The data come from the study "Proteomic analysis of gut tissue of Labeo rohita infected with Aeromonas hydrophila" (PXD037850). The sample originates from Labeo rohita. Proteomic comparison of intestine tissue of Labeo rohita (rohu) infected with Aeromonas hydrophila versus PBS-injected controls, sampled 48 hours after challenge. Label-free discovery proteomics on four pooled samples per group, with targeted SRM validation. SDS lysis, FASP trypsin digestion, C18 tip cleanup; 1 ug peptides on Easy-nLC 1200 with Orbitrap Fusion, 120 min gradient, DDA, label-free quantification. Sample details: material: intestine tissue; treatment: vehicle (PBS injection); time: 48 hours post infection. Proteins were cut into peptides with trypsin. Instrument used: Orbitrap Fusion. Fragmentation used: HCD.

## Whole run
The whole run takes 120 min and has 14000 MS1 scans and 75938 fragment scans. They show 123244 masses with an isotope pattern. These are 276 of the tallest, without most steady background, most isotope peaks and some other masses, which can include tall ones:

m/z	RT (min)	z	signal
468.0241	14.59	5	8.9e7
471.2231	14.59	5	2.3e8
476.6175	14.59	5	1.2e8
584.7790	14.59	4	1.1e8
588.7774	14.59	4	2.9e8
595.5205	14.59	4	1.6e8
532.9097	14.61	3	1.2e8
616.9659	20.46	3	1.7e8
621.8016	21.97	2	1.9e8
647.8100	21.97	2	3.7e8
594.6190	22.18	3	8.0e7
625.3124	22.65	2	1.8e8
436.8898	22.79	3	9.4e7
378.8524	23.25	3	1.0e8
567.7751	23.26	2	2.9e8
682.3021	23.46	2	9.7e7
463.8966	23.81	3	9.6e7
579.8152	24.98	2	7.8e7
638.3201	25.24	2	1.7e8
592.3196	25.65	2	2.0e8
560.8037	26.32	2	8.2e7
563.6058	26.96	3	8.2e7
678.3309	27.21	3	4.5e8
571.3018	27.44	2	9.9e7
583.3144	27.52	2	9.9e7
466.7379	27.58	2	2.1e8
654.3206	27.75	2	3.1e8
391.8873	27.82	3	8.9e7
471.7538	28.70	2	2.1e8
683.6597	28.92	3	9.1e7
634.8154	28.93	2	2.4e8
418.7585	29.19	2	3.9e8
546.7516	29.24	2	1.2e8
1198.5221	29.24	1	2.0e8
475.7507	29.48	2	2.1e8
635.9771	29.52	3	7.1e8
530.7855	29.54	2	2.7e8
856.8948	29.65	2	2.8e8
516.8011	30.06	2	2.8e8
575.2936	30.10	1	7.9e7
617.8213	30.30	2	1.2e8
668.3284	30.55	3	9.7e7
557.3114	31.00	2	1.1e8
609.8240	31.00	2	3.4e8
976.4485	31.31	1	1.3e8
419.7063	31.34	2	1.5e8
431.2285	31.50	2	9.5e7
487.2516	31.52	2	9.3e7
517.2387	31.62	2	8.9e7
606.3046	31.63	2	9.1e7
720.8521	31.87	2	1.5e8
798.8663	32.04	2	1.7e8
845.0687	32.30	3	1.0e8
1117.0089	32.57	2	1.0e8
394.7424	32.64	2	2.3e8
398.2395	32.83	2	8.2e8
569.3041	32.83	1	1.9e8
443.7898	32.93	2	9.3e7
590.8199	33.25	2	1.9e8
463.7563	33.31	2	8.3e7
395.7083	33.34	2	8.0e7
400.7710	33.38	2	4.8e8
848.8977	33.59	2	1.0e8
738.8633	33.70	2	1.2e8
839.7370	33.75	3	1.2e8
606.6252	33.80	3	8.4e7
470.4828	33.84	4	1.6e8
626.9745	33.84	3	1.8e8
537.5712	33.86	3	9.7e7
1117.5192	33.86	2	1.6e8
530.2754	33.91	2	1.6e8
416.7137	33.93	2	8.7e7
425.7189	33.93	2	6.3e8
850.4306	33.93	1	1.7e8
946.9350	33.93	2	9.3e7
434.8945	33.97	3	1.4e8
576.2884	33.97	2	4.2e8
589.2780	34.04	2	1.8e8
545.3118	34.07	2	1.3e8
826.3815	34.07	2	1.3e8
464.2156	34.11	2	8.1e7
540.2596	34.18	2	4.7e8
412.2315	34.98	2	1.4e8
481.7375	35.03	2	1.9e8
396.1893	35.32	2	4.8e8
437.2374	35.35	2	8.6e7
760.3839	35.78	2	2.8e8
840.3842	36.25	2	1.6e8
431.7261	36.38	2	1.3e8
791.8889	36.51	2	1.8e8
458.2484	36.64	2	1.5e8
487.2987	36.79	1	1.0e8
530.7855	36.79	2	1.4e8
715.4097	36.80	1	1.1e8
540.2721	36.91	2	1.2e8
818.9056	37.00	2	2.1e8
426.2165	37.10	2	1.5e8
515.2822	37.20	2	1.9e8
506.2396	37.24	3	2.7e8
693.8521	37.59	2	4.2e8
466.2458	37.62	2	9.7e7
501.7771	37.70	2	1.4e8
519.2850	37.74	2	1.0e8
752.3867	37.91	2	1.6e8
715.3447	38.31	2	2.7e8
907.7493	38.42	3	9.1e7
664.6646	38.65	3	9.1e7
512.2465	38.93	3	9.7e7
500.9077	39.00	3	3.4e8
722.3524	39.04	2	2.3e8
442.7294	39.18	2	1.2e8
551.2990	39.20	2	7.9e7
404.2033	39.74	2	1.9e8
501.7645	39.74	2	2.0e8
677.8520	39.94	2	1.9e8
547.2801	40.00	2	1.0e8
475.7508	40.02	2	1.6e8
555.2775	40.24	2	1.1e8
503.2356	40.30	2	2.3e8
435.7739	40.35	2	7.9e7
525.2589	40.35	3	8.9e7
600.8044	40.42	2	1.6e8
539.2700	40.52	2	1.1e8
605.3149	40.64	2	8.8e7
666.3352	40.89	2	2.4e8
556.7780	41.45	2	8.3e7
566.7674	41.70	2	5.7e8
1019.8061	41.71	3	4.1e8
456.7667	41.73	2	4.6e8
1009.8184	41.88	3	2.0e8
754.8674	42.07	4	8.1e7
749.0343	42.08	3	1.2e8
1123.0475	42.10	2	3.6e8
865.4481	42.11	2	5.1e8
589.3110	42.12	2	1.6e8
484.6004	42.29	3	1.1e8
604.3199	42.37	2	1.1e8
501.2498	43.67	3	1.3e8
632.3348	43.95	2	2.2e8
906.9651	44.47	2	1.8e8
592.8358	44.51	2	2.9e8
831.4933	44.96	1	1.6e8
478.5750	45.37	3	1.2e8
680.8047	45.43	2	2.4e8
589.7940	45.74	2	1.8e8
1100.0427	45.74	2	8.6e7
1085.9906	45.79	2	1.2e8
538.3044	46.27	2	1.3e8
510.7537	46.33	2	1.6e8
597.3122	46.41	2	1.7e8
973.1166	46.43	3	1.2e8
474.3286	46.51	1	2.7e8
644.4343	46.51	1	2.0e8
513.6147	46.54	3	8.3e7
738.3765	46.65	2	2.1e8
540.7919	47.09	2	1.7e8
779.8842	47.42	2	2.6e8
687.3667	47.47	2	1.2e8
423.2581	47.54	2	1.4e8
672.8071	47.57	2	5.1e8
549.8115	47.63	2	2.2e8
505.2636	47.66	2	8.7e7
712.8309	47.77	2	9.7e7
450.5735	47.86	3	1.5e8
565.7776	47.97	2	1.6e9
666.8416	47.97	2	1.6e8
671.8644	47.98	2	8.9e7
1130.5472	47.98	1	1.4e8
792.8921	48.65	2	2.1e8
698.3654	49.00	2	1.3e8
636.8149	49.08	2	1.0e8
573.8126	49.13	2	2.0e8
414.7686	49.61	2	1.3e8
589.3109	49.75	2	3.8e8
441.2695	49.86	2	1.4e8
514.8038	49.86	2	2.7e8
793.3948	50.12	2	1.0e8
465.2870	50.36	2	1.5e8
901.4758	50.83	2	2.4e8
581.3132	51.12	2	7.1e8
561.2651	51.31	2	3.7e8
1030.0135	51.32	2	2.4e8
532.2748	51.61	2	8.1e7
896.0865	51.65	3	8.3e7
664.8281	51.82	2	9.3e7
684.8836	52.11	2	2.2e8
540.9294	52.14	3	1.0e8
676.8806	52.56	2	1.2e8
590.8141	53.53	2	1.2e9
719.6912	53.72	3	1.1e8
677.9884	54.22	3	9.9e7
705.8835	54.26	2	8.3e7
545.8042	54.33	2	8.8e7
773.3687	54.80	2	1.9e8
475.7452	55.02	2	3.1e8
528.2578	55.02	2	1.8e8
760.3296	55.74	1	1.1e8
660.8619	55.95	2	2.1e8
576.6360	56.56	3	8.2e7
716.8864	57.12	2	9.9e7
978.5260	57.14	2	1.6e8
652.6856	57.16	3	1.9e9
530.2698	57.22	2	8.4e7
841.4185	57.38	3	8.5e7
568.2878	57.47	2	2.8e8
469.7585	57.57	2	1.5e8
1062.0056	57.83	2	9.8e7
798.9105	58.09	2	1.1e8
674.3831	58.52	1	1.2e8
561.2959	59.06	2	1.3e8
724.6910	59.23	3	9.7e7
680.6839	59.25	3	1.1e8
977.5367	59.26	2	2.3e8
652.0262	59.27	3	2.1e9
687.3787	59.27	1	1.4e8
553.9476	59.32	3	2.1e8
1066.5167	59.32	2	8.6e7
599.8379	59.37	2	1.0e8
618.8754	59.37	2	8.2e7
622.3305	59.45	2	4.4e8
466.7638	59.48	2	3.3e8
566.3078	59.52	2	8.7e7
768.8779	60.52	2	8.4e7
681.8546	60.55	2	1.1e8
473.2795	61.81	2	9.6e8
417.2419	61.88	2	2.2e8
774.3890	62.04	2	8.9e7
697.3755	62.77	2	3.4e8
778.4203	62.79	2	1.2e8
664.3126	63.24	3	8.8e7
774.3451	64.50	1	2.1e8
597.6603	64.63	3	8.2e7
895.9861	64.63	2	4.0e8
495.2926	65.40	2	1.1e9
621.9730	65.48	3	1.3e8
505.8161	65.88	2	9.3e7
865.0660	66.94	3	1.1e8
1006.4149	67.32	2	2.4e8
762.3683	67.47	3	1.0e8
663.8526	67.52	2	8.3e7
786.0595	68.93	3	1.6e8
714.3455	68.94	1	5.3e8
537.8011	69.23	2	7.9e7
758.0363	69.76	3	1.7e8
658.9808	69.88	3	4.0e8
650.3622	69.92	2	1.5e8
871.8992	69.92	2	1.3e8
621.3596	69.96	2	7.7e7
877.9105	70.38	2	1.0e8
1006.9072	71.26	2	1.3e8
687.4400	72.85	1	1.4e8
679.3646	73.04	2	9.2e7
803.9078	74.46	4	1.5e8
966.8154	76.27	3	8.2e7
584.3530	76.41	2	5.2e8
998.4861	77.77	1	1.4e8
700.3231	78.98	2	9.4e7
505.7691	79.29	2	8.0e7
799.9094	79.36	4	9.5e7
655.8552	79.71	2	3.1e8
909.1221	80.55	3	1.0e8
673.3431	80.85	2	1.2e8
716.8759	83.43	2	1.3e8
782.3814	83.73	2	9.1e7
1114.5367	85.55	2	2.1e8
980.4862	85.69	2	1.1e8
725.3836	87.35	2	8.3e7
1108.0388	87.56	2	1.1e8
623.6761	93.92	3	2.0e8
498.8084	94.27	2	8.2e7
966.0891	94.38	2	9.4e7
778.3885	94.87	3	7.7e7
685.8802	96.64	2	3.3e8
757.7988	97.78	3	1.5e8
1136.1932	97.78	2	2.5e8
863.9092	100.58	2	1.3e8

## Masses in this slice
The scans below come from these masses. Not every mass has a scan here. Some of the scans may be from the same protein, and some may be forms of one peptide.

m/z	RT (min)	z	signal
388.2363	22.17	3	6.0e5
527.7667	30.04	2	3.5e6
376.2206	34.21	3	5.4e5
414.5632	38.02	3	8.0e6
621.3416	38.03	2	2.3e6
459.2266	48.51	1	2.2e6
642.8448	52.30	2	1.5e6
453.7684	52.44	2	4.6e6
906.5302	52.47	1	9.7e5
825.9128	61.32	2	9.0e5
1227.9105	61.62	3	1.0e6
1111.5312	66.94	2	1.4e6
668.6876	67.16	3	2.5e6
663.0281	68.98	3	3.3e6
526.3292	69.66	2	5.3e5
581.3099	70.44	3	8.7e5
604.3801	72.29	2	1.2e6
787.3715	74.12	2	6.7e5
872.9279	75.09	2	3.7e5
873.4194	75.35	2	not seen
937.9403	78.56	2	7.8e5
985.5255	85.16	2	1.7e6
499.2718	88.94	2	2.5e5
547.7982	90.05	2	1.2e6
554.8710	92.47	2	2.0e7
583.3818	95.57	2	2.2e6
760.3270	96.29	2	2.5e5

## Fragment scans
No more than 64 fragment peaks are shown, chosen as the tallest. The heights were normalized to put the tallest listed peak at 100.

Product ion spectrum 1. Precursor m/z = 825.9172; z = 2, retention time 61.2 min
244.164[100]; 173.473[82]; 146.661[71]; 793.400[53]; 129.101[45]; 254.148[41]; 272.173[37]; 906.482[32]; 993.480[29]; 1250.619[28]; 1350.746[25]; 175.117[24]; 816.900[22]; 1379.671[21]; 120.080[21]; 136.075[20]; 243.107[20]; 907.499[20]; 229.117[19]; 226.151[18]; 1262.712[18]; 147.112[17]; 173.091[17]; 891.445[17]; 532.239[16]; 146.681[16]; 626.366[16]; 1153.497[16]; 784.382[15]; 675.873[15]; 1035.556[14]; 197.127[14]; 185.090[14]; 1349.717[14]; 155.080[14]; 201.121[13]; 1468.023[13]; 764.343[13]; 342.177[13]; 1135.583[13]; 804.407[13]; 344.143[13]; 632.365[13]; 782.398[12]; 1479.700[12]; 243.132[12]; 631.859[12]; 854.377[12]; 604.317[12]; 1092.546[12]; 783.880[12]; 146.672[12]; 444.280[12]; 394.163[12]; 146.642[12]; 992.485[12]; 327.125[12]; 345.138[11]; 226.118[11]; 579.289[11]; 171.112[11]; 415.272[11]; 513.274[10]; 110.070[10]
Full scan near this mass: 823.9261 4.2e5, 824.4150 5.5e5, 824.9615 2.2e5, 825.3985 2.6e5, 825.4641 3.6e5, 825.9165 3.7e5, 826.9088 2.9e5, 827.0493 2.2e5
Match: ATVEDTQIGEYSIPK (confidence 0.99)
Source protein: Cytochrome P450 2J2-like protein (ROHU_022300, A0A498N6N7)
Fragment ions: 147.112 is y1, 244.164 is y2, 444.280 is y4, 793.400 is y7, 906.482 is y8, 1135.583 is y10, 1250.619 is y11, 1379.671 is y12, 173.091 is b2, 129.101 is y1-H2O, 226.151 is y2-H2O, 155.080 is b2-H2O, 254.148 is b3-H2O, 816.900 is p-H2O++, 327.125 is int(DTQ-H2O), 344.143 is int(VED), 345.138 is int(DTQ), 136.075 is imm(Y)

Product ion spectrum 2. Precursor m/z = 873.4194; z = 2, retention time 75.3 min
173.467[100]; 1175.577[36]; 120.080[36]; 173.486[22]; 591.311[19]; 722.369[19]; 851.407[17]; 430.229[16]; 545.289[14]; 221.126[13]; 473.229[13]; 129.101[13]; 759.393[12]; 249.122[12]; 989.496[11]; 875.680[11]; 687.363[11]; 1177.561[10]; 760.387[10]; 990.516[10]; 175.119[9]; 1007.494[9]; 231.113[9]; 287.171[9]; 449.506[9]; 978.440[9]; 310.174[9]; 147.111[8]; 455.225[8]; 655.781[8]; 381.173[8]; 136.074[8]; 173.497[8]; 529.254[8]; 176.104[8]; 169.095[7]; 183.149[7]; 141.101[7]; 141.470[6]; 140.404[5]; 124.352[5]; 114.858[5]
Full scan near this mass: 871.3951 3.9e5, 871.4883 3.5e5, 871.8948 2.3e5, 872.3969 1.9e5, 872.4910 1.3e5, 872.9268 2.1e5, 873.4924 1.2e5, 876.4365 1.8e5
Match: FTFSSPAGVEPSLDYK at M+1 (confidence 0.85)
Source protein: Cytochrome P450 2J2-like protein (ROHU_022300, A0A498N6N7)
Fragment ions: 147.111 is y1, 310.174 is y2, 722.369 is y6, 851.407 is y7, 1007.494 is y9, 1175.577 is y11, 249.122 is b2, 129.101 is y1-H2O, 989.496 is y9-H2O, 231.113 is b2-H2O, 221.126 is a2, 120.080 is imm(F), 136.074 is imm(Y)

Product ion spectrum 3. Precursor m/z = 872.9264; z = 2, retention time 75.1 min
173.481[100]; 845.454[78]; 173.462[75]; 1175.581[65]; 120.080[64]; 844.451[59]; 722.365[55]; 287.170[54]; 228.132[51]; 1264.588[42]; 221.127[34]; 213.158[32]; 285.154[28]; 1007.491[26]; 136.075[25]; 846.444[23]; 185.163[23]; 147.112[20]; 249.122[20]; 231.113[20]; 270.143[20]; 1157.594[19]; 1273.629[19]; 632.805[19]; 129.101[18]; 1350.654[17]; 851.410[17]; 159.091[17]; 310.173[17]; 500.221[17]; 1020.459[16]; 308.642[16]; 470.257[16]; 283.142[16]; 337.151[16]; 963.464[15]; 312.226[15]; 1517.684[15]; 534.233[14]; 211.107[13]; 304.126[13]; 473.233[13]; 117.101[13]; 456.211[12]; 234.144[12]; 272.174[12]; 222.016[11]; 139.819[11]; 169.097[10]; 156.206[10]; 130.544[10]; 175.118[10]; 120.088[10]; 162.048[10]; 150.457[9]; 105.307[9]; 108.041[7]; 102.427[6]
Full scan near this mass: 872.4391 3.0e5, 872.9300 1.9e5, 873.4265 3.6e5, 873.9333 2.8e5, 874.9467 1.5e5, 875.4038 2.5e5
Match: FTFSSPAGVEPSLDYK (confidence 0.90)
Source protein: Cytochrome P450 2J2-like protein (ROHU_022300, A0A498N6N7)
Fragment ions: 147.112 is y1, 310.173 is y2, 722.365 is y6, 851.410 is y7, 1007.491 is y9, 1175.581 is y11, 249.122 is b2, 129.101 is y1-H2O, 231.113 is b2-H2O, 221.127 is a2, 228.132 is int(AGV), 120.080 is imm(F), 136.075 is imm(Y)

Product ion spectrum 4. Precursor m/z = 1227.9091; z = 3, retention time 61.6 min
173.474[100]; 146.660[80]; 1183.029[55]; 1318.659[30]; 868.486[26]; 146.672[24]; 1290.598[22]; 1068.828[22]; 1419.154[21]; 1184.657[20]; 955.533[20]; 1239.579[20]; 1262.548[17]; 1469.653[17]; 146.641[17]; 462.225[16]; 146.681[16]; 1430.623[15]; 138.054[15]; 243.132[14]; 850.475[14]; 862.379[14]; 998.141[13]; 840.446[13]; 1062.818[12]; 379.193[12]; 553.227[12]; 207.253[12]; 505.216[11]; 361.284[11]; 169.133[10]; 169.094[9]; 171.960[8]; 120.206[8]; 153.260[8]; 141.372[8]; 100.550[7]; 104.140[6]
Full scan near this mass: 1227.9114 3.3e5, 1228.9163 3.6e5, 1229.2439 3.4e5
Match: unassigned

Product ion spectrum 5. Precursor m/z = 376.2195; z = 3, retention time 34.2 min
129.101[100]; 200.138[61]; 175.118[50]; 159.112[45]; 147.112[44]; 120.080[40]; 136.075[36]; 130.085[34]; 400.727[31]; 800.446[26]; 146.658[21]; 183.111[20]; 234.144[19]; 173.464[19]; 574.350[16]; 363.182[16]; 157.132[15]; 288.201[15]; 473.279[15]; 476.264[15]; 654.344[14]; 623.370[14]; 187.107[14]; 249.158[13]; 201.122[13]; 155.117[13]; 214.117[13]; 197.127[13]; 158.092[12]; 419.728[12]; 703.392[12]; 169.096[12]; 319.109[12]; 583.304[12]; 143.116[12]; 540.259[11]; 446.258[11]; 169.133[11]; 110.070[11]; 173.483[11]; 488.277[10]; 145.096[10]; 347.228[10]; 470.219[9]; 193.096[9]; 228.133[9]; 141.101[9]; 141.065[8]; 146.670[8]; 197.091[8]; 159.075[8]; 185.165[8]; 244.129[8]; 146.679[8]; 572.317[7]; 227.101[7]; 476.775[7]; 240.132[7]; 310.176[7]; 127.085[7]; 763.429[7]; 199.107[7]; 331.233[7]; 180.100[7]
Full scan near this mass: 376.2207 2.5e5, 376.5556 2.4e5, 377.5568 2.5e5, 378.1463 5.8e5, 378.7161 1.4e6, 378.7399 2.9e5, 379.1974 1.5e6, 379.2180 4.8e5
Match: VNLPEKDLAK (confidence 0.99)
Source protein: Nucleolar transcription factor 1 isoform X1 (ROHU_029236, A0A498LZ18)
Fragment ions: 147.112 is y1, 331.233 is y3, 446.258 is y4, 574.350 is y5, 703.392 is y6, 800.446 is y7, 400.727 is y7++, 214.117 is b2, 129.101 is y1-H2O, 130.085 is y1-NH3, 200.138 is y2-H2O, 201.122 is y2-NH3, 197.091 is b2-NH3, 310.176 is b3-NH3, 470.219 is int(PEKD), 583.304 is int(PEKDL), 654.344 is int(PEKDLA)

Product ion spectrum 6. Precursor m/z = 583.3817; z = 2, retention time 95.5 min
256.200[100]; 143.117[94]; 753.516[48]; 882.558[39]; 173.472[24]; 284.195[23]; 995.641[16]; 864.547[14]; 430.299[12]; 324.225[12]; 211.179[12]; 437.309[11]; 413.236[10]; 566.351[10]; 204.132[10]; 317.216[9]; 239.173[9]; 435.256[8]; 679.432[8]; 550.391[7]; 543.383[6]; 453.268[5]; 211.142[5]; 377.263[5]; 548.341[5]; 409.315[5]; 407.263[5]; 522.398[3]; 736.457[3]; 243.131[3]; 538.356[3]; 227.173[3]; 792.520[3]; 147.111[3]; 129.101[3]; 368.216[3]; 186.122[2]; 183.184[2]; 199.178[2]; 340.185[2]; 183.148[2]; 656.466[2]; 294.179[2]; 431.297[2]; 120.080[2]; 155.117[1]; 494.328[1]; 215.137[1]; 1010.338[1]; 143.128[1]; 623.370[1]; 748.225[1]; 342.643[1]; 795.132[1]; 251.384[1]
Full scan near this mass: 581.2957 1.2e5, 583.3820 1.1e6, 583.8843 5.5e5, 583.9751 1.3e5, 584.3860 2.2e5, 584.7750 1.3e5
Match: [Carbamidomethyl]-LLEPLLLLGK (confidence 0.85)
Source protein: Small ribosomal subunit protein uS9 (ROHU_030328, A0A498LS35)
Fragment ions: 147.111 is y1, 204.132 is y2, 317.216 is y3, 430.299 is y4, 543.383 is y5, 656.466 is y6, 753.516 is y7, 377.263 is y7++, 882.558 is y8, 995.641 is y9, 284.195 is b2, 413.236 is b3, 623.370 is b5, 736.457 is b6, 129.101 is y1-H2O, 186.122 is y2-H2O, 864.547 is y8-H2O, 143.117 is a1, 256.200 is a2, 183.148 is int(PL-CO), 199.178 is int(LL-CO), 211.142 is int(PL), 215.137 is int(LE-CO), 227.173 is int(LL), 243.131 is int(LE), 324.225 is int(PLL), 340.185 is int(LEP), 437.309 is int(PLLL), 453.268 is int(LEPL), 550.391 is int(PLLLL)

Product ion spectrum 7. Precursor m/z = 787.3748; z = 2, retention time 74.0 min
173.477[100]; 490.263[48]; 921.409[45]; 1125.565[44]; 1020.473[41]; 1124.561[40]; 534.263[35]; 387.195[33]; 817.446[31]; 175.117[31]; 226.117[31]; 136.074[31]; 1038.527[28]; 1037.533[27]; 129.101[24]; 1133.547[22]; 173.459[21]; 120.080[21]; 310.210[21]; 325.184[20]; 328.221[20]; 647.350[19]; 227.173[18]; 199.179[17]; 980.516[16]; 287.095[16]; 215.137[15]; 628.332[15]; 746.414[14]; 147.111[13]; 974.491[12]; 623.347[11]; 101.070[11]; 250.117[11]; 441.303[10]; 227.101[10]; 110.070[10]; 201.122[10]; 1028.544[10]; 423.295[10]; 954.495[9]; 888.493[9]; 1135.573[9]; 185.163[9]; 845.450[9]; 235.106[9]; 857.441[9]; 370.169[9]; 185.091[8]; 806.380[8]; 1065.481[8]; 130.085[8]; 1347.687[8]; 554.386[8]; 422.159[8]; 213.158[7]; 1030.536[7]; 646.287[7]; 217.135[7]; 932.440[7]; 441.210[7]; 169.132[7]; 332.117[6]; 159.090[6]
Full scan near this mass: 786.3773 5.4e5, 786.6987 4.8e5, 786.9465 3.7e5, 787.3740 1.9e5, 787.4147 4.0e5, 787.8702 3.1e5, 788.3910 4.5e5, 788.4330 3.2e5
Match: GDNYSGYAVIFPDR (confidence 0.90)
Source protein: Tetratricopeptide repeat protein 34 (H4Q32_015805, A0ABQ8LJD8)
Fragment ions: 175.117 is y1, 387.195 is y3, 534.263 is y4, 647.350 is y5, 746.414 is y6, 817.446 is y7, 980.516 is y8, 1037.533 is y9, 1124.561 is y10, 287.095 is b3, 370.169 is y3-NH3, 120.080 is imm(F), 136.074 is imm(Y), 1038.527 is y9 M+1, 1125.565 is y10 M+1

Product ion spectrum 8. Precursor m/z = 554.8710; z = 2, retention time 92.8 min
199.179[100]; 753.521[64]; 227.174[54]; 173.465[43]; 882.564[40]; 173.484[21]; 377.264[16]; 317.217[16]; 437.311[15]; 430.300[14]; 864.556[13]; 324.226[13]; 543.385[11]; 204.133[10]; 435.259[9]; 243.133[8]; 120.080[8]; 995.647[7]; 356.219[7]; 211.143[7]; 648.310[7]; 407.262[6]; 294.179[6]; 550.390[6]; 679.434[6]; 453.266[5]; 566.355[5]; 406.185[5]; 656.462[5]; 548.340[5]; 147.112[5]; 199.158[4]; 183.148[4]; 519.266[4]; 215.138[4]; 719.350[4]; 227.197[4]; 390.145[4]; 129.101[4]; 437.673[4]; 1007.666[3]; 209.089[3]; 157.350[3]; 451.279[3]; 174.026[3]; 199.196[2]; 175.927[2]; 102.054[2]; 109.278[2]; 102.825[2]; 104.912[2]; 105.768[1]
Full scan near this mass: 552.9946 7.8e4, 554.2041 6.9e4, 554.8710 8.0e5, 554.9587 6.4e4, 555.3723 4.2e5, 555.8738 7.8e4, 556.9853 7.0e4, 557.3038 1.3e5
Compared with scan 6, the neutral mass is about 57.02 Da lighter. Recurring here: scan 6's y3, y4, y5, y6, y7, y7++, y8 and y9. Shifted by that mass: that scan's b2 to 227.174, b3 to 356.219, b5 to 566.355, b6 to 679.434.
Match: LLEPLLLLGK (confidence 0.99)
Source protein: Small ribosomal subunit protein uS9 (ROHU_030328, A0A498LS35)
Fragment ions: 147.112 is y1, 204.133 is y2, 317.217 is y3, 430.300 is y4, 543.385 is y5, 656.462 is y6, 753.521 is y7, 377.264 is y7++, 882.564 is y8, 995.647 is y9, 227.174 is b2, 356.219 is b3, 453.266 is b4, 566.355 is b5, 679.434 is b6, 129.101 is y1-H2O, 864.556 is y8-H2O, 435.259 is b4-H2O, 548.340 is b5-H2O, 199.179 is a2, 183.148 is int(PL-CO), 211.143 is int(PL), 215.138 is int(LE-CO), 243.133 is int(LE), 324.226 is int(PLL), 437.311 is int(PLLL), 102.054 is imm(E)

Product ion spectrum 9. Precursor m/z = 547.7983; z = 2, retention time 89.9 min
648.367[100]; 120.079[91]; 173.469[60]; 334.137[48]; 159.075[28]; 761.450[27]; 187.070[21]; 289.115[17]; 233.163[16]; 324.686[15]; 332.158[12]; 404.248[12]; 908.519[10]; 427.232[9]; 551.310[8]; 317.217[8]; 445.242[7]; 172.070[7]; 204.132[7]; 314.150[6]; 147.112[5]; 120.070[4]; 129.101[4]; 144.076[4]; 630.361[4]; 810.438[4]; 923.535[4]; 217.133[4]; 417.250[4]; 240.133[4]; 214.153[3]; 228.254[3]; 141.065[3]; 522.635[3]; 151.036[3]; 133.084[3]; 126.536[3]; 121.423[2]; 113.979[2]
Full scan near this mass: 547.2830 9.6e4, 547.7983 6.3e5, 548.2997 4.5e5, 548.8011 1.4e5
Match: DAFLPFSLGK (confidence 0.99)
Source protein: Cytochrome P450 2J2-like protein (ROHU_022300, A0A498N6N7)
Fragment ions: 147.112 is y1, 204.132 is y2, 317.217 is y3, 404.248 is y4, 551.310 is y5, 648.367 is y6, 324.686 is y6++, 761.450 is y7, 908.519 is y8, 187.070 is b2, 334.137 is b3, 129.101 is y1-H2O, 630.361 is y6-H2O, 159.075 is a2, 314.150 is int(PFS-H2O), 332.158 is int(PFS), 445.242 is int(LPFS), 120.079 is imm(F)

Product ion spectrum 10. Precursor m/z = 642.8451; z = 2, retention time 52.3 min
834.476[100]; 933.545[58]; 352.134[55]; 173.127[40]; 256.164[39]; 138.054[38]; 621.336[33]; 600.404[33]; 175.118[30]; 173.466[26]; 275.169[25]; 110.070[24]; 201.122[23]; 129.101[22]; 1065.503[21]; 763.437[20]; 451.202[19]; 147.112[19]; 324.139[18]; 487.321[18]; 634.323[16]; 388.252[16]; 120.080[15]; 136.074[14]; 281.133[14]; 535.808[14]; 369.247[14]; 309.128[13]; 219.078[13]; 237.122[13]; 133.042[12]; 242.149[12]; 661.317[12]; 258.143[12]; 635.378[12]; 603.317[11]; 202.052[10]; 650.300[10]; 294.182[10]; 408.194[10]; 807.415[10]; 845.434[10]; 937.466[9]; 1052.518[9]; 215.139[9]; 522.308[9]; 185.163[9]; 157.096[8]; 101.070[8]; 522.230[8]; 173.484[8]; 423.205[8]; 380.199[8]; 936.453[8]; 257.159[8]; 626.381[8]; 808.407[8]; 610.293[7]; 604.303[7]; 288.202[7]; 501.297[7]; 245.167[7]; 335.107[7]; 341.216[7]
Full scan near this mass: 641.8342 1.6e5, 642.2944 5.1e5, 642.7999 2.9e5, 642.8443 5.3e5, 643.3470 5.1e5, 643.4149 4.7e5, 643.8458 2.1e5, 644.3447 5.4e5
Match: [Carbamyl]-GGGHVAQIYAIR (confidence 0.85)
Source protein: Small ribosomal subunit protein uS9 (ROHU_030328, A0A498LS35)
Fragment ions: 175.118 is y1, 288.202 is y2, 522.308 is y4, 635.378 is y5, 763.437 is y6, 834.476 is y7, 933.545 is y8, 535.808 is y9++, 352.134 is b4, 451.202 is b5, 522.230 is b6, 650.300 is b7, 324.139 is a4, 423.205 is a5, 634.323 is p-NH3++, 101.070 is imm(Q), 110.070 is imm(H), 136.074 is imm(Y)

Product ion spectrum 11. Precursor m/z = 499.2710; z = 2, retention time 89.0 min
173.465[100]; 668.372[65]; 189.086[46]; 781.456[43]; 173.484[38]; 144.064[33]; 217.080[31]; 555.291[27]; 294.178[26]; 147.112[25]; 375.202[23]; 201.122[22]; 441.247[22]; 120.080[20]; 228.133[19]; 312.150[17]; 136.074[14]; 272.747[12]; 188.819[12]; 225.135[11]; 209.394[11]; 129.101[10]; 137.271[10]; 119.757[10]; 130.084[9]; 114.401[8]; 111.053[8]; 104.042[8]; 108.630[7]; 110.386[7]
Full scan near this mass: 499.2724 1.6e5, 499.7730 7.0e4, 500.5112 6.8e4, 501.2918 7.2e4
Match: DTILNFFK (confidence 0.99)
Source protein: Peroxisomal carnitine O-octanoyltransferase (H4Q32_017528, A0ABQ8LX15)
Fragment ions: 147.112 is y1, 294.178 is y2, 441.247 is y3, 555.291 is y4, 668.372 is y5, 781.456 is y6, 217.080 is b2, 129.101 is y1-H2O, 130.084 is y1-NH3, 312.150 is b3-H2O, 189.086 is a2, 228.133 is int(LN), 375.202 is int(LNF), 120.080 is imm(F)

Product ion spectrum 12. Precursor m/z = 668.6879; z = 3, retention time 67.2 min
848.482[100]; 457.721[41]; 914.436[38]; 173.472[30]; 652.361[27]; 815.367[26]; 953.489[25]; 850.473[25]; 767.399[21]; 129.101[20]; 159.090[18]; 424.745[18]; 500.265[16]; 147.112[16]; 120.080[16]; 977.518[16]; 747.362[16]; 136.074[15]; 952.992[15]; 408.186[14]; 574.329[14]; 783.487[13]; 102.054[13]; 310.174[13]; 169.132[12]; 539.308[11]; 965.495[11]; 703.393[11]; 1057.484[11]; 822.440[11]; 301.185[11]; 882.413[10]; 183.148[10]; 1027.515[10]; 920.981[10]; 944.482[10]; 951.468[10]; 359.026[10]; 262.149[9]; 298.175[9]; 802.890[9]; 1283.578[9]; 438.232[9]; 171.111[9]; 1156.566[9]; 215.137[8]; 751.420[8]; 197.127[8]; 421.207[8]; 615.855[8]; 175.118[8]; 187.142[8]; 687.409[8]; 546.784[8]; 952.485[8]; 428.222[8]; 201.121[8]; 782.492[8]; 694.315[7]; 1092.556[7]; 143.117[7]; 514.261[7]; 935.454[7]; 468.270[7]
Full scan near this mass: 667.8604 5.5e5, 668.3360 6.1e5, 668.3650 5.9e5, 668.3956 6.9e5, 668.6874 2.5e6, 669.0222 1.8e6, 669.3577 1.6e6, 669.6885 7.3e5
Match: VN[Deamidated]GRPLEM[Oxidation]IEPVTLQYK (confidence 0.95)
Source protein: Small ribosomal subunit protein uS9 (ROHU_030328, A0A498LS35)
Fragment ions: 147.112 is y1, 310.174 is y2, 438.232 is y3, 652.361 is y5, 848.482 is y7, 424.745 is y7++, 977.518 is y8, 952.992 is y16++, 428.222 is b4, 767.399 is b7, 914.436 is b8, 457.721 is b8++, 1027.515 is b9, 514.261 is b9++, 1156.566 is b10, 129.101 is y1-H2O, 421.207 is y3-NH3, 944.482 is y16-NH3++, 1092.556 is b10-CH4SO, 169.132 is int(PV-CO), 187.142 is int(TL-CO), 197.127 is int(PV), 201.121 is int(VT), 215.137 is int(TL), 298.175 is int(PVT), 102.054 is imm(E), 136.074 is imm(Y), 953.489 is y16++ M+1

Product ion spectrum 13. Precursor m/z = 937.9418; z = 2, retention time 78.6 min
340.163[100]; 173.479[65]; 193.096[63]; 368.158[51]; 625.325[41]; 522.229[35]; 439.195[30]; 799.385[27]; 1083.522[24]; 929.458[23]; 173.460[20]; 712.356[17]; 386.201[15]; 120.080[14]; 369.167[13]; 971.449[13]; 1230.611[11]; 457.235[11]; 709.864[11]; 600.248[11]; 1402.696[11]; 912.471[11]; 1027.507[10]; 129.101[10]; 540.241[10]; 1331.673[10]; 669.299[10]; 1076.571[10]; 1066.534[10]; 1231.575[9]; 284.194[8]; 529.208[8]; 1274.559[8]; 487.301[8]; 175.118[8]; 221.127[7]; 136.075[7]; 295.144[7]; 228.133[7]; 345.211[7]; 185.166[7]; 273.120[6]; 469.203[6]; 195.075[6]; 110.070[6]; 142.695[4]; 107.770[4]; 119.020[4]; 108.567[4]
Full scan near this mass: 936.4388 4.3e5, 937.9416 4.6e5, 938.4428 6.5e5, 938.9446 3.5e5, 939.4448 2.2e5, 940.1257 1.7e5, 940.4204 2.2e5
Match: unassigned

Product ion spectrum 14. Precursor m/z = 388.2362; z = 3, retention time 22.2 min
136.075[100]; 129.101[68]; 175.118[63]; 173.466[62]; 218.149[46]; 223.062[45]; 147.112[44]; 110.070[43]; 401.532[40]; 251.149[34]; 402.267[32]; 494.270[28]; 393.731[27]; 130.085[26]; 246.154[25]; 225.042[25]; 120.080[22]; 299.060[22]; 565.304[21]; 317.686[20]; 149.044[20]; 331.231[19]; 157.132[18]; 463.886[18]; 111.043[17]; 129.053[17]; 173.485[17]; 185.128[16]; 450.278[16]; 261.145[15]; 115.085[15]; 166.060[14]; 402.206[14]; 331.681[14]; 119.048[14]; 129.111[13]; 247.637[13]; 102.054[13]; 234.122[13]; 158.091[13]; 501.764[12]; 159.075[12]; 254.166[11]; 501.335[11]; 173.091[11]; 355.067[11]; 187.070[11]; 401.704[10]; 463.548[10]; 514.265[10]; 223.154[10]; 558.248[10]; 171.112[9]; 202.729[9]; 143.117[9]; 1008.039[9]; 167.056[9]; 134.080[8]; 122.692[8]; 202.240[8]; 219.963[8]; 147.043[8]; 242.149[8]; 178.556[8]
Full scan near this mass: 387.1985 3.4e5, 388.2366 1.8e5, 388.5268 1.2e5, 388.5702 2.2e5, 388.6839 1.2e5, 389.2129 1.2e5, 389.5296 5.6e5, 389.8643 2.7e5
Match: LHKDPAVALAK (confidence 0.99)
Source protein: Tetratricopeptide repeat protein 34 (H4Q32_015805, A0ABQ8LJD8)
Fragment ions: 147.112 is y1, 218.149 is y2, 331.231 is y3, 402.267 is y4, 501.335 is y5, 251.149 is b2, 494.270 is b4, 247.637 is b4++, 331.681 is b6++, 129.101 is y1-H2O, 130.085 is y1-NH3, 223.154 is a2, 242.149 is int(AVA), 110.070 is imm(H)

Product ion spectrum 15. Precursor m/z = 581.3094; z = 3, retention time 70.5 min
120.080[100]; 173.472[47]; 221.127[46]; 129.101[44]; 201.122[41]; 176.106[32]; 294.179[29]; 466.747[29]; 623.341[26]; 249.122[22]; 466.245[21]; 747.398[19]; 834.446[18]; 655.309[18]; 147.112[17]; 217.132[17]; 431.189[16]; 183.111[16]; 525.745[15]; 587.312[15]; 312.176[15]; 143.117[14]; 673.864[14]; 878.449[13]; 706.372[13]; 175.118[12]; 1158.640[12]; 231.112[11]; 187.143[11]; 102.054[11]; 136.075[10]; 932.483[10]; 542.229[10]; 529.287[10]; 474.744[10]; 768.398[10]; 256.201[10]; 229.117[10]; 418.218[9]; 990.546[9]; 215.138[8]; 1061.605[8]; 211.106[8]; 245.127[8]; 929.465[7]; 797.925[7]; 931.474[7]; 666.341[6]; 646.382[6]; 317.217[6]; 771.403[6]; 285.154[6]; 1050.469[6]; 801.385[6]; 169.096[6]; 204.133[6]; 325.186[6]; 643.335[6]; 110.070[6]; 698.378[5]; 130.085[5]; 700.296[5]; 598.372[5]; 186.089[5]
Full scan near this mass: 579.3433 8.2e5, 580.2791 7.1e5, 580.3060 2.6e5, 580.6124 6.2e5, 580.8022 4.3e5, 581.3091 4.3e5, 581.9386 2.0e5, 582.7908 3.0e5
Match: FTFTSPAGVKPSLDFK (confidence 0.99)
Source protein: a variant or close relative of Cytochrome P450 2J2-like protein (ROHU_022300, A0A498N6N7)
Fragment ions: 147.112 is y1, 294.179 is y2, 706.372 is y6, 990.546 is y9, 1158.640 is y11, 623.341 is y12++, 673.864 is y13++, 747.398 is y14++, 797.925 is y15++, 249.122 is b2, 129.101 is y1-H2O, 130.085 is y1-NH3, 231.112 is b2-H2O, 221.127 is a2, 325.186 is int(PAGV), 120.080 is imm(F)

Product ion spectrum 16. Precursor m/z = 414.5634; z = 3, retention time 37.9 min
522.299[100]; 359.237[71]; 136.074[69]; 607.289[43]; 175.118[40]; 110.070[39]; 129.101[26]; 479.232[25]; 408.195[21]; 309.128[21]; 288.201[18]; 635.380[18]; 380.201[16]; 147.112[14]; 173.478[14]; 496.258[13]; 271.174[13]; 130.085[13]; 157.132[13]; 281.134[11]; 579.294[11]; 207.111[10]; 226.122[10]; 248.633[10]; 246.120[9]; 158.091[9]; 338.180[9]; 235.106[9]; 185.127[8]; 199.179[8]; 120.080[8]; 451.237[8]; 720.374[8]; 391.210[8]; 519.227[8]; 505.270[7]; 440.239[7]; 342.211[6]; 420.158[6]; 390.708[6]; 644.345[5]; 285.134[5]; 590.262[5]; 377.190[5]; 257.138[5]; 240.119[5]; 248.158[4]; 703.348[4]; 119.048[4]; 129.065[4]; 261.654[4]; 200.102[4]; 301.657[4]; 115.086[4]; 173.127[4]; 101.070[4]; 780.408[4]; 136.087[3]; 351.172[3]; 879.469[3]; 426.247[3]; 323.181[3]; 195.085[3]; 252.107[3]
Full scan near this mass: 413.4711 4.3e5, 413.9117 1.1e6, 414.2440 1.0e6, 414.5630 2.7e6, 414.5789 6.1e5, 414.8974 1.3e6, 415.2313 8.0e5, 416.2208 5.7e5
Relative to scan 10, the neutral mass is about 43.01 Da lighter. Shared peaks include scan 10's y1, y2, y4 and y5. Moved by the same mass: that scan's b4 to 309.128, b5 to 408.195, b6 to 479.232, b7 to 607.289.
Match: GGGHVAQIYAIR (confidence 0.99)
Source protein: Small ribosomal subunit protein uS9 (ROHU_030328, A0A498LS35)
Fragment ions: 175.118 is y1, 288.201 is y2, 359.237 is y3, 522.299 is y4, 261.654 is y4++, 635.380 is y5, 309.128 is b4, 408.195 is b5, 479.232 is b6, 240.119 is b6++, 607.289 is b7, 720.374 is b8, 158.091 is y1-NH3, 271.174 is y2-NH3, 342.211 is y3-NH3, 505.270 is y4-NH3, 590.262 is b7-NH3, 703.348 is b8-NH3, 281.134 is a4, 380.201 is a5, 451.237 is a6, 579.294 is a7, 157.132 is int(AI-CO), 185.127 is int(AI), 195.085 is int(GH), 200.102 is int(AQ), 207.111 is int(YA-CO), 235.106 is int(YA), 252.107 is int(GGH), 351.172 is int(GGHV), 101.070 is imm(Q), 110.070 is imm(H), 136.074 is imm(Y)

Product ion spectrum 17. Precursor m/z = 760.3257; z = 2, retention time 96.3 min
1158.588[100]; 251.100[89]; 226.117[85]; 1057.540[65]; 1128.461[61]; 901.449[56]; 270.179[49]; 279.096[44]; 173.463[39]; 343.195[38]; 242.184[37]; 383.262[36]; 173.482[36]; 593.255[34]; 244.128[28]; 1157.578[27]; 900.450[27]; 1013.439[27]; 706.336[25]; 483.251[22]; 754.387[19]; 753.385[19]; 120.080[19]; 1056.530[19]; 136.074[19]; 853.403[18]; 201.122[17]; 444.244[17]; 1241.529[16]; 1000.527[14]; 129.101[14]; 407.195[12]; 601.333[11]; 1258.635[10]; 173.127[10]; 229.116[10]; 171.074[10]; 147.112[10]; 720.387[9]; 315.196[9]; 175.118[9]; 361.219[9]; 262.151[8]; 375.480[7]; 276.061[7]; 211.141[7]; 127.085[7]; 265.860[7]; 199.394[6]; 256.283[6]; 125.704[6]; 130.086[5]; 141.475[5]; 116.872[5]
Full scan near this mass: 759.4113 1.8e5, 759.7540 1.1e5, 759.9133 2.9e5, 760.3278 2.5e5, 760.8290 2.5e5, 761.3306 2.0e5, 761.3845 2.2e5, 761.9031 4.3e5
Match: DYIDC[Carbamidomethyl]FLGEMEK (confidence 0.99)
Source protein: Cytochrome P450 2J2-like protein (ROHU_022300, A0A498N6N7)
Fragment ions: 147.112 is y1, 407.195 is y3, 593.255 is y5, 706.336 is y6, 853.403 is y7, 1013.439 is y8, 1128.461 is y9, 1241.529 is y10, 279.096 is b2, 129.101 is y1-H2O, 130.086 is y1-NH3, 251.100 is a2, 120.080 is imm(F), 136.074 is imm(Y)

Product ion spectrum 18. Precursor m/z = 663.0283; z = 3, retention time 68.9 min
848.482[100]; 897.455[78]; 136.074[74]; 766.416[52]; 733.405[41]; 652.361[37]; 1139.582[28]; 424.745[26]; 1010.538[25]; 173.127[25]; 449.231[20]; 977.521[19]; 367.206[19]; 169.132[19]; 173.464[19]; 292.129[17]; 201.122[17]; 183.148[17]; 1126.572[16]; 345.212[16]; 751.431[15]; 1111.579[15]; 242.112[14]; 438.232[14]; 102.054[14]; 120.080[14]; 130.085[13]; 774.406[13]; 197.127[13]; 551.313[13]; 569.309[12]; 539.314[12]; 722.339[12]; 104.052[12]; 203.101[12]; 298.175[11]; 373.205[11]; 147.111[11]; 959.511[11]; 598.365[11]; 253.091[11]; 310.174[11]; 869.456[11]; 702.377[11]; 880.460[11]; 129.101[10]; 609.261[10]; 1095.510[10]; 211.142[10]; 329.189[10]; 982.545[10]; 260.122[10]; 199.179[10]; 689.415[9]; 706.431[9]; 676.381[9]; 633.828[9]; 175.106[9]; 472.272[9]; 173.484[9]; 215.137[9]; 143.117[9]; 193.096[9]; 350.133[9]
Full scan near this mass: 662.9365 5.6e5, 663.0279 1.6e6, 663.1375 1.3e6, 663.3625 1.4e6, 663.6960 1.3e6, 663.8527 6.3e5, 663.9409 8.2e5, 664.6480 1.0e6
Relative to scan 12, the neutral mass is about 16.98 Da lighter. Shared peaks include scan 12's y1, y2, y3, y5, y7, y7++ and y8. Shifted by that mass, divided by the ion's charge: that scan's b8 to 897.455, b8++ to 449.231, b9 to 1010.538, b10 to 1139.582.
Match: VNGRPLEMIEPVTLQYK (confidence 0.99)
Source protein: Small ribosomal subunit protein uS9 (ROHU_030328, A0A498LS35)
Fragment ions: 147.111 is y1, 310.174 is y2, 438.232 is y3, 551.313 is y4, 652.361 is y5, 751.431 is y6, 848.482 is y7, 424.745 is y7++, 977.521 is y8, 766.416 is b7, 897.455 is b8, 449.231 is b8++, 1010.538 is b9, 1139.582 is b10, 129.101 is y1-H2O, 130.085 is y1-NH3, 959.511 is y8-H2O, 869.456 is a8, 982.545 is a9, 1111.579 is a10, 169.132 is int(PV-CO), 173.127 is int(VT-CO), 183.148 is int(PL-CO), 197.127 is int(PV), 201.122 is int(VT), 211.142 is int(PL), 215.137 is int(TL), 292.129 is int(QY), 298.175 is int(PVT), 539.314 is int(PVTLQ), 702.377 is int(PVTLQY), 102.054 is imm(E), 104.052 is imm(M), 136.074 is imm(Y)

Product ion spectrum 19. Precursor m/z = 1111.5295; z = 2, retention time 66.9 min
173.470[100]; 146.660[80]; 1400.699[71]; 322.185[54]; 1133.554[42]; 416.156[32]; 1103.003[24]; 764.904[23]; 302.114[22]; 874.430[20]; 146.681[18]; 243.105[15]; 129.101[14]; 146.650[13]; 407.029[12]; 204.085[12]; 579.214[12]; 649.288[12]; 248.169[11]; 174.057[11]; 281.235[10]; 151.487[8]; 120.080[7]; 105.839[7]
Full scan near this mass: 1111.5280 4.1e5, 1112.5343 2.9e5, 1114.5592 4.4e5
Match: [Acetyl]-MQNYDKPAVGTTPATAPDFR (confidence 0.90)
Source protein: Vacuolar ATPase assembly integral membrane protein vma21 (H4Q32_003131, A0ABQ8MRG9)
Fragment ions: 322.185 is y2, 874.430 is y8, 1133.554 is y11, 1400.699 is y14, 764.904 is y15++, 174.057 is b1, 302.114 is b2, 416.156 is b3, 579.214 is b4, 1103.003 is p-NH3++, 243.105 is int(QN), 120.080 is imm(F)

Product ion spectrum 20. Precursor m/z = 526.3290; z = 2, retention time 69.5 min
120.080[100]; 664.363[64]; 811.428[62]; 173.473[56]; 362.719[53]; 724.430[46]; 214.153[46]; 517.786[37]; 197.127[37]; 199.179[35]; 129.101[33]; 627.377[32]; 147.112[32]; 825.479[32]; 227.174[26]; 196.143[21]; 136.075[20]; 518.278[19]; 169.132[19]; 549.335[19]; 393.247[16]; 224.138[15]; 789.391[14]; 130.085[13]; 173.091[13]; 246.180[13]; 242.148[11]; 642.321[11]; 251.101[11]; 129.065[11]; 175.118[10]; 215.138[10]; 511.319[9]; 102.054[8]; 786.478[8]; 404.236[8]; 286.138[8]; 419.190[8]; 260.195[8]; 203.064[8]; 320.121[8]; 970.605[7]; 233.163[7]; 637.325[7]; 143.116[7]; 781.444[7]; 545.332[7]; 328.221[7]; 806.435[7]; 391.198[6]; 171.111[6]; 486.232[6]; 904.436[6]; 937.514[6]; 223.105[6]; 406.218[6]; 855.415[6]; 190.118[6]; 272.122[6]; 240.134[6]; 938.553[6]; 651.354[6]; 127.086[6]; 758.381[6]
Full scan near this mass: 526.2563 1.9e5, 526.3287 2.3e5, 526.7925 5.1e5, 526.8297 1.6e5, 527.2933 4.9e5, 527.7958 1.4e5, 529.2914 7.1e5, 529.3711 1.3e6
Match: ILTPPELLR (confidence 0.75)
Source protein: Peroxisomal carnitine O-octanoyltransferase (H4Q32_017528, A0ABQ8LX15), if the peptide is right
Fragment ions: 175.118 is y1, 627.377 is y5, 724.430 is y6, 362.719 is y6++, 825.479 is y7, 938.553 is y8, 227.174 is b2, 328.221 is b3, 404.236 is y7-H2O++, 199.179 is a2, 102.054 is imm(E)

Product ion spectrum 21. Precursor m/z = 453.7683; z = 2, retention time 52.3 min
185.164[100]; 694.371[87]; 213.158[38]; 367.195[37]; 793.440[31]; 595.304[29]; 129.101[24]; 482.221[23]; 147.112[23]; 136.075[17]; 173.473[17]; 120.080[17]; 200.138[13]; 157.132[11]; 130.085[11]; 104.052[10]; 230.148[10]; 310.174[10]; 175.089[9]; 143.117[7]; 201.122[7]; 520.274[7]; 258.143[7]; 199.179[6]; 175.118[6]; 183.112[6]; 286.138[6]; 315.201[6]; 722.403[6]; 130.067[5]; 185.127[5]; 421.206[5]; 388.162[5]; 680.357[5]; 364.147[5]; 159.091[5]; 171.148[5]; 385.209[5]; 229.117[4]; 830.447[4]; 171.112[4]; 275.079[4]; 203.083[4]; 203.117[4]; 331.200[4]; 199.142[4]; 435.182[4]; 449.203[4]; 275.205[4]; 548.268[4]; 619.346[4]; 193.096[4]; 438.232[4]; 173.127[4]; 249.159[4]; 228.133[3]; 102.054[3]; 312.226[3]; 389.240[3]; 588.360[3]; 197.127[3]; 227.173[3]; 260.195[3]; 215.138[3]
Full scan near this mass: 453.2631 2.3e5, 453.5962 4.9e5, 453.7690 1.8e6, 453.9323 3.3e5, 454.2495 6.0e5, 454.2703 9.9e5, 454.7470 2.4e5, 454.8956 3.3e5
Match: IVVLDGYK (confidence 0.99)
Source protein: Cytochrome P450 2J2-like protein (ROHU_022300, A0A498N6N7)
Fragment ions: 147.112 is y1, 310.174 is y2, 367.195 is y3, 482.221 is y4, 595.304 is y5, 694.371 is y6, 793.440 is y7, 213.158 is b2, 312.226 is b3, 129.101 is y1-H2O, 130.085 is y1-NH3, 185.164 is a2, 171.148 is int(VV-CO), 199.142 is int(VV), 201.122 is int(LD-CO), 229.117 is int(LD), 286.138 is int(LDG), 136.075 is imm(Y)

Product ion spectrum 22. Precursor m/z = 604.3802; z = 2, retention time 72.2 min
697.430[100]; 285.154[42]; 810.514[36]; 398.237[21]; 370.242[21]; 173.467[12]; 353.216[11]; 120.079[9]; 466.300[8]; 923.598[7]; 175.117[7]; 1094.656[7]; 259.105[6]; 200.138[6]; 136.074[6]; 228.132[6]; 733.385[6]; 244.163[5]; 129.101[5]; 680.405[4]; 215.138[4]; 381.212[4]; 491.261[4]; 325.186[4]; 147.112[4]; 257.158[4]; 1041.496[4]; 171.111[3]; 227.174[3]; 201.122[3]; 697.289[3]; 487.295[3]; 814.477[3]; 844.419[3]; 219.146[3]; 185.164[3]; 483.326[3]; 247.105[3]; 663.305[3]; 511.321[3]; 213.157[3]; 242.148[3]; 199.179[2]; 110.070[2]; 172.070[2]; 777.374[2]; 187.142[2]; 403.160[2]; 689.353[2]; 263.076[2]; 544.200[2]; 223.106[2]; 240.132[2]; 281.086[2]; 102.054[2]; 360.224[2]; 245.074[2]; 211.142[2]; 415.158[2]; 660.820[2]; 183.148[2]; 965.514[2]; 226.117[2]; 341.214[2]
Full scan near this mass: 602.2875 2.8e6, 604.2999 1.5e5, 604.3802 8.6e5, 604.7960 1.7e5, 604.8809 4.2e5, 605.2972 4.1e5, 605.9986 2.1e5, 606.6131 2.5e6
Match: IGNIIPINVVR (confidence 0.99)
Source protein: Cytochrome P450 2J2-like protein (ROHU_022300, A0A498N6N7)
Fragment ions: 175.117 is y1, 487.295 is y4, 697.430 is y6, 810.514 is y7, 923.598 is y8, 1094.656 is y10, 171.111 is b2, 285.154 is b3, 398.237 is b4, 511.321 is b5, 680.405 is y6-NH3, 381.212 is b4-NH3, 257.158 is a3, 370.242 is a4, 483.326 is a5, 172.070 is int(GN), 183.148 is int(IP-CO), 199.179 is int(II-CO), 200.138 is int(NI-CO), 211.142 is int(IP), 227.174 is int(II), 228.132 is int(NI), 325.186 is int(PIN), 341.214 is int(NII)

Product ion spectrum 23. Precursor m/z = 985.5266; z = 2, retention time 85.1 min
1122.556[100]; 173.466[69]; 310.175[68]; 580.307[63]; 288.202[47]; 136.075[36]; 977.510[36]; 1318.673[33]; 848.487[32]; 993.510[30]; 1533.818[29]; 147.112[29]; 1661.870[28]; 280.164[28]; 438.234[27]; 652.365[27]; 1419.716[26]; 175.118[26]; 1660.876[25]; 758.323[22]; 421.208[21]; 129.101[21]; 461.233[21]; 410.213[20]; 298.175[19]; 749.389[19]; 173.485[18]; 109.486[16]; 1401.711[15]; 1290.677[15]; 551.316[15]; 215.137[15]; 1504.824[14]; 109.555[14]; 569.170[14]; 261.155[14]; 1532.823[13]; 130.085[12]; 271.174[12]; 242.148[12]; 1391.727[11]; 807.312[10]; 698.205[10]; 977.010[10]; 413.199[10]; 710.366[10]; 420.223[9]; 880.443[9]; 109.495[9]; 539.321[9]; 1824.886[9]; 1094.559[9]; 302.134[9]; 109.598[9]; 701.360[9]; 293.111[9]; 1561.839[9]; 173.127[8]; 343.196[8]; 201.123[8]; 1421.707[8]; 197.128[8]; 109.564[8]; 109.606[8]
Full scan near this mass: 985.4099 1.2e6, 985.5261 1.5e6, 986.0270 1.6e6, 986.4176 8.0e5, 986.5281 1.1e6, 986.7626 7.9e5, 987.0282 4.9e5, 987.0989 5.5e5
Compared with scan 18, this peptide measures about 17.02 Da lighter. Shared peaks include that scan's y1, y2, y3, y4, y5 and y7. Moved by the same mass: scan 18's b7 to 749.389, b8 to 880.443, b9 to 993.510, b10 to 1122.556.
Match: VN[Ammonia-loss]GRPLEMIEPVTLQYK (confidence 0.70)
Source protein: Small ribosomal subunit protein uS9 (ROHU_030328, A0A498LS35), if the peptide is right
Fragment ions: 147.112 is y1, 310.175 is y2, 438.234 is y3, 551.316 is y4, 652.365 is y5, 848.487 is y7, 410.213 is b4, 749.389 is b7, 880.443 is b8, 993.510 is b9, 1122.556 is b10, 1318.673 is b12, 1419.716 is b13, 710.366 is b13++, 1532.823 is b14, 1660.876 is b15, 129.101 is y1-H2O, 130.085 is y1-NH3, 420.223 is y3-H2O, 421.208 is y3-NH3, 1401.711 is b13-H2O, 701.360 is b13-H2O++, 1094.559 is a10, 1290.677 is a12, 1391.727 is a13, 977.010 is p-NH3++, 173.127 is int(VT-CO), 197.128 is int(PV), 201.123 is int(VT), 215.137 is int(TL), 242.148 is int(LQ), 280.164 is int(PVT-H2O), 298.175 is int(PVT), 343.196 is int(TLQ), 136.075 is imm(Y), 1661.870 is b15 M+1

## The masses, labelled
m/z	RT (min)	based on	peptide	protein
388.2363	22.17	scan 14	LHKDPAVALAK	Tetratricopeptide repeat protein 34 (A0ABQ8LJD8)
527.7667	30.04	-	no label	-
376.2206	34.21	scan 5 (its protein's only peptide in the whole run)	VNLPEKDLAK	Nucleolar transcription factor 1 isoform X1 (A0A498LZ18) (rests on one peptide)
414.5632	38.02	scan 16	GGGHVAQIYAIR	Small ribosomal subunit protein uS9 (A0A498LS35)
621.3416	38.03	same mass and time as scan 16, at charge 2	GGGHVAQIYAIR	Small ribosomal subunit protein uS9 (A0A498LS35)
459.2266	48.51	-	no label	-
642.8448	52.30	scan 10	[Carbamyl]-GGGHVAQIYAIR	Small ribosomal subunit protein uS9 (A0A498LS35)
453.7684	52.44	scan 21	IVVLDGYK	Cytochrome P450 2J2-like protein (A0A498N6N7)
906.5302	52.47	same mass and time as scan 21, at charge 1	IVVLDGYK	Cytochrome P450 2J2-like protein (A0A498N6N7)
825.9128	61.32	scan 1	ATVEDTQIGEYSIPK	Cytochrome P450 2J2-like protein (A0A498N6N7)
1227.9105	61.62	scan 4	no label	-
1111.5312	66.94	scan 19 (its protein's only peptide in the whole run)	[Acetyl]-MQNYDKPAVGTTPATAPDFR	Vacuolar ATPase assembly integral membrane protein vma21 (A0ABQ8MRG9) (rests on one peptide)
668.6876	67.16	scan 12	VN[Deamidated]GRPLEM[Oxidation]IEPVTLQYK	Small ribosomal subunit protein uS9 (A0A498LS35)
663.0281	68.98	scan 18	VNGRPLEMIEPVTLQYK	Small ribosomal subunit protein uS9 (A0A498LS35)
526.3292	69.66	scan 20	ILTPPELLR (uncertain)	Peroxisomal carnitine O-octanoyltransferase (A0ABQ8LX15), if the peptide is right
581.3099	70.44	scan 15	FTFTSPAGVKPSLDFK	a variant or close relative of Cytochrome P450 2J2-like protein (A0A498N6N7)
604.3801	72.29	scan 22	IGNIIPINVVR	Cytochrome P450 2J2-like protein (A0A498N6N7)
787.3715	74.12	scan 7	GDNYSGYAVIFPDR	Tetratricopeptide repeat protein 34 (A0ABQ8LJD8)
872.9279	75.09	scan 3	FTFSSPAGVEPSLDYK	Cytochrome P450 2J2-like protein (A0A498N6N7)
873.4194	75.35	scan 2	FTFSSPAGVEPSLDYK at M+1	Cytochrome P450 2J2-like protein (A0A498N6N7)
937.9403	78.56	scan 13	no label	-
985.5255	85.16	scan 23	VN[Ammonia-loss]GRPLEMIEPVTLQYK (uncertain)	Small ribosomal subunit protein uS9 (A0A498LS35), if the peptide is right
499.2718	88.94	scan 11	DTILNFFK	Peroxisomal carnitine O-octanoyltransferase (A0ABQ8LX15)
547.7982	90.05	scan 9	DAFLPFSLGK	Cytochrome P450 2J2-like protein (A0A498N6N7)
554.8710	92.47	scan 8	LLEPLLLLGK	Small ribosomal subunit protein uS9 (A0A498LS35)
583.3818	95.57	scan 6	[Carbamidomethyl]-LLEPLLLLGK	Small ribosomal subunit protein uS9 (A0A498LS35)
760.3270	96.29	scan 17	DYIDC[Carbamidomethyl]FLGEMEK	Cytochrome P450 2J2-like protein (A0A498N6N7)

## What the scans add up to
- Scans 1, 2, 3, 9, 15, 17, 21 and 22: 7 peptides of Cytochrome P450 2J2-like protein (ROHU_022300, A0A498N6N7) or of its close relatives.
- Scans 6, 8, 10, 12, 16 and 18: 3 peptides of Small ribosomal subunit protein uS9 (ROHU_030328, A0A498LS35). These scans cover residues 34-60 and 74-85 of its 146 residues. Scan 23 may belong here too.
- Scans 7 and 14: 2 peptides of Tetratricopeptide repeat protein 34 (H4Q32_015805, A0ABQ8LJD8). These scans cover residues 1042-1055 and 1108-1118 of its 1489 residues.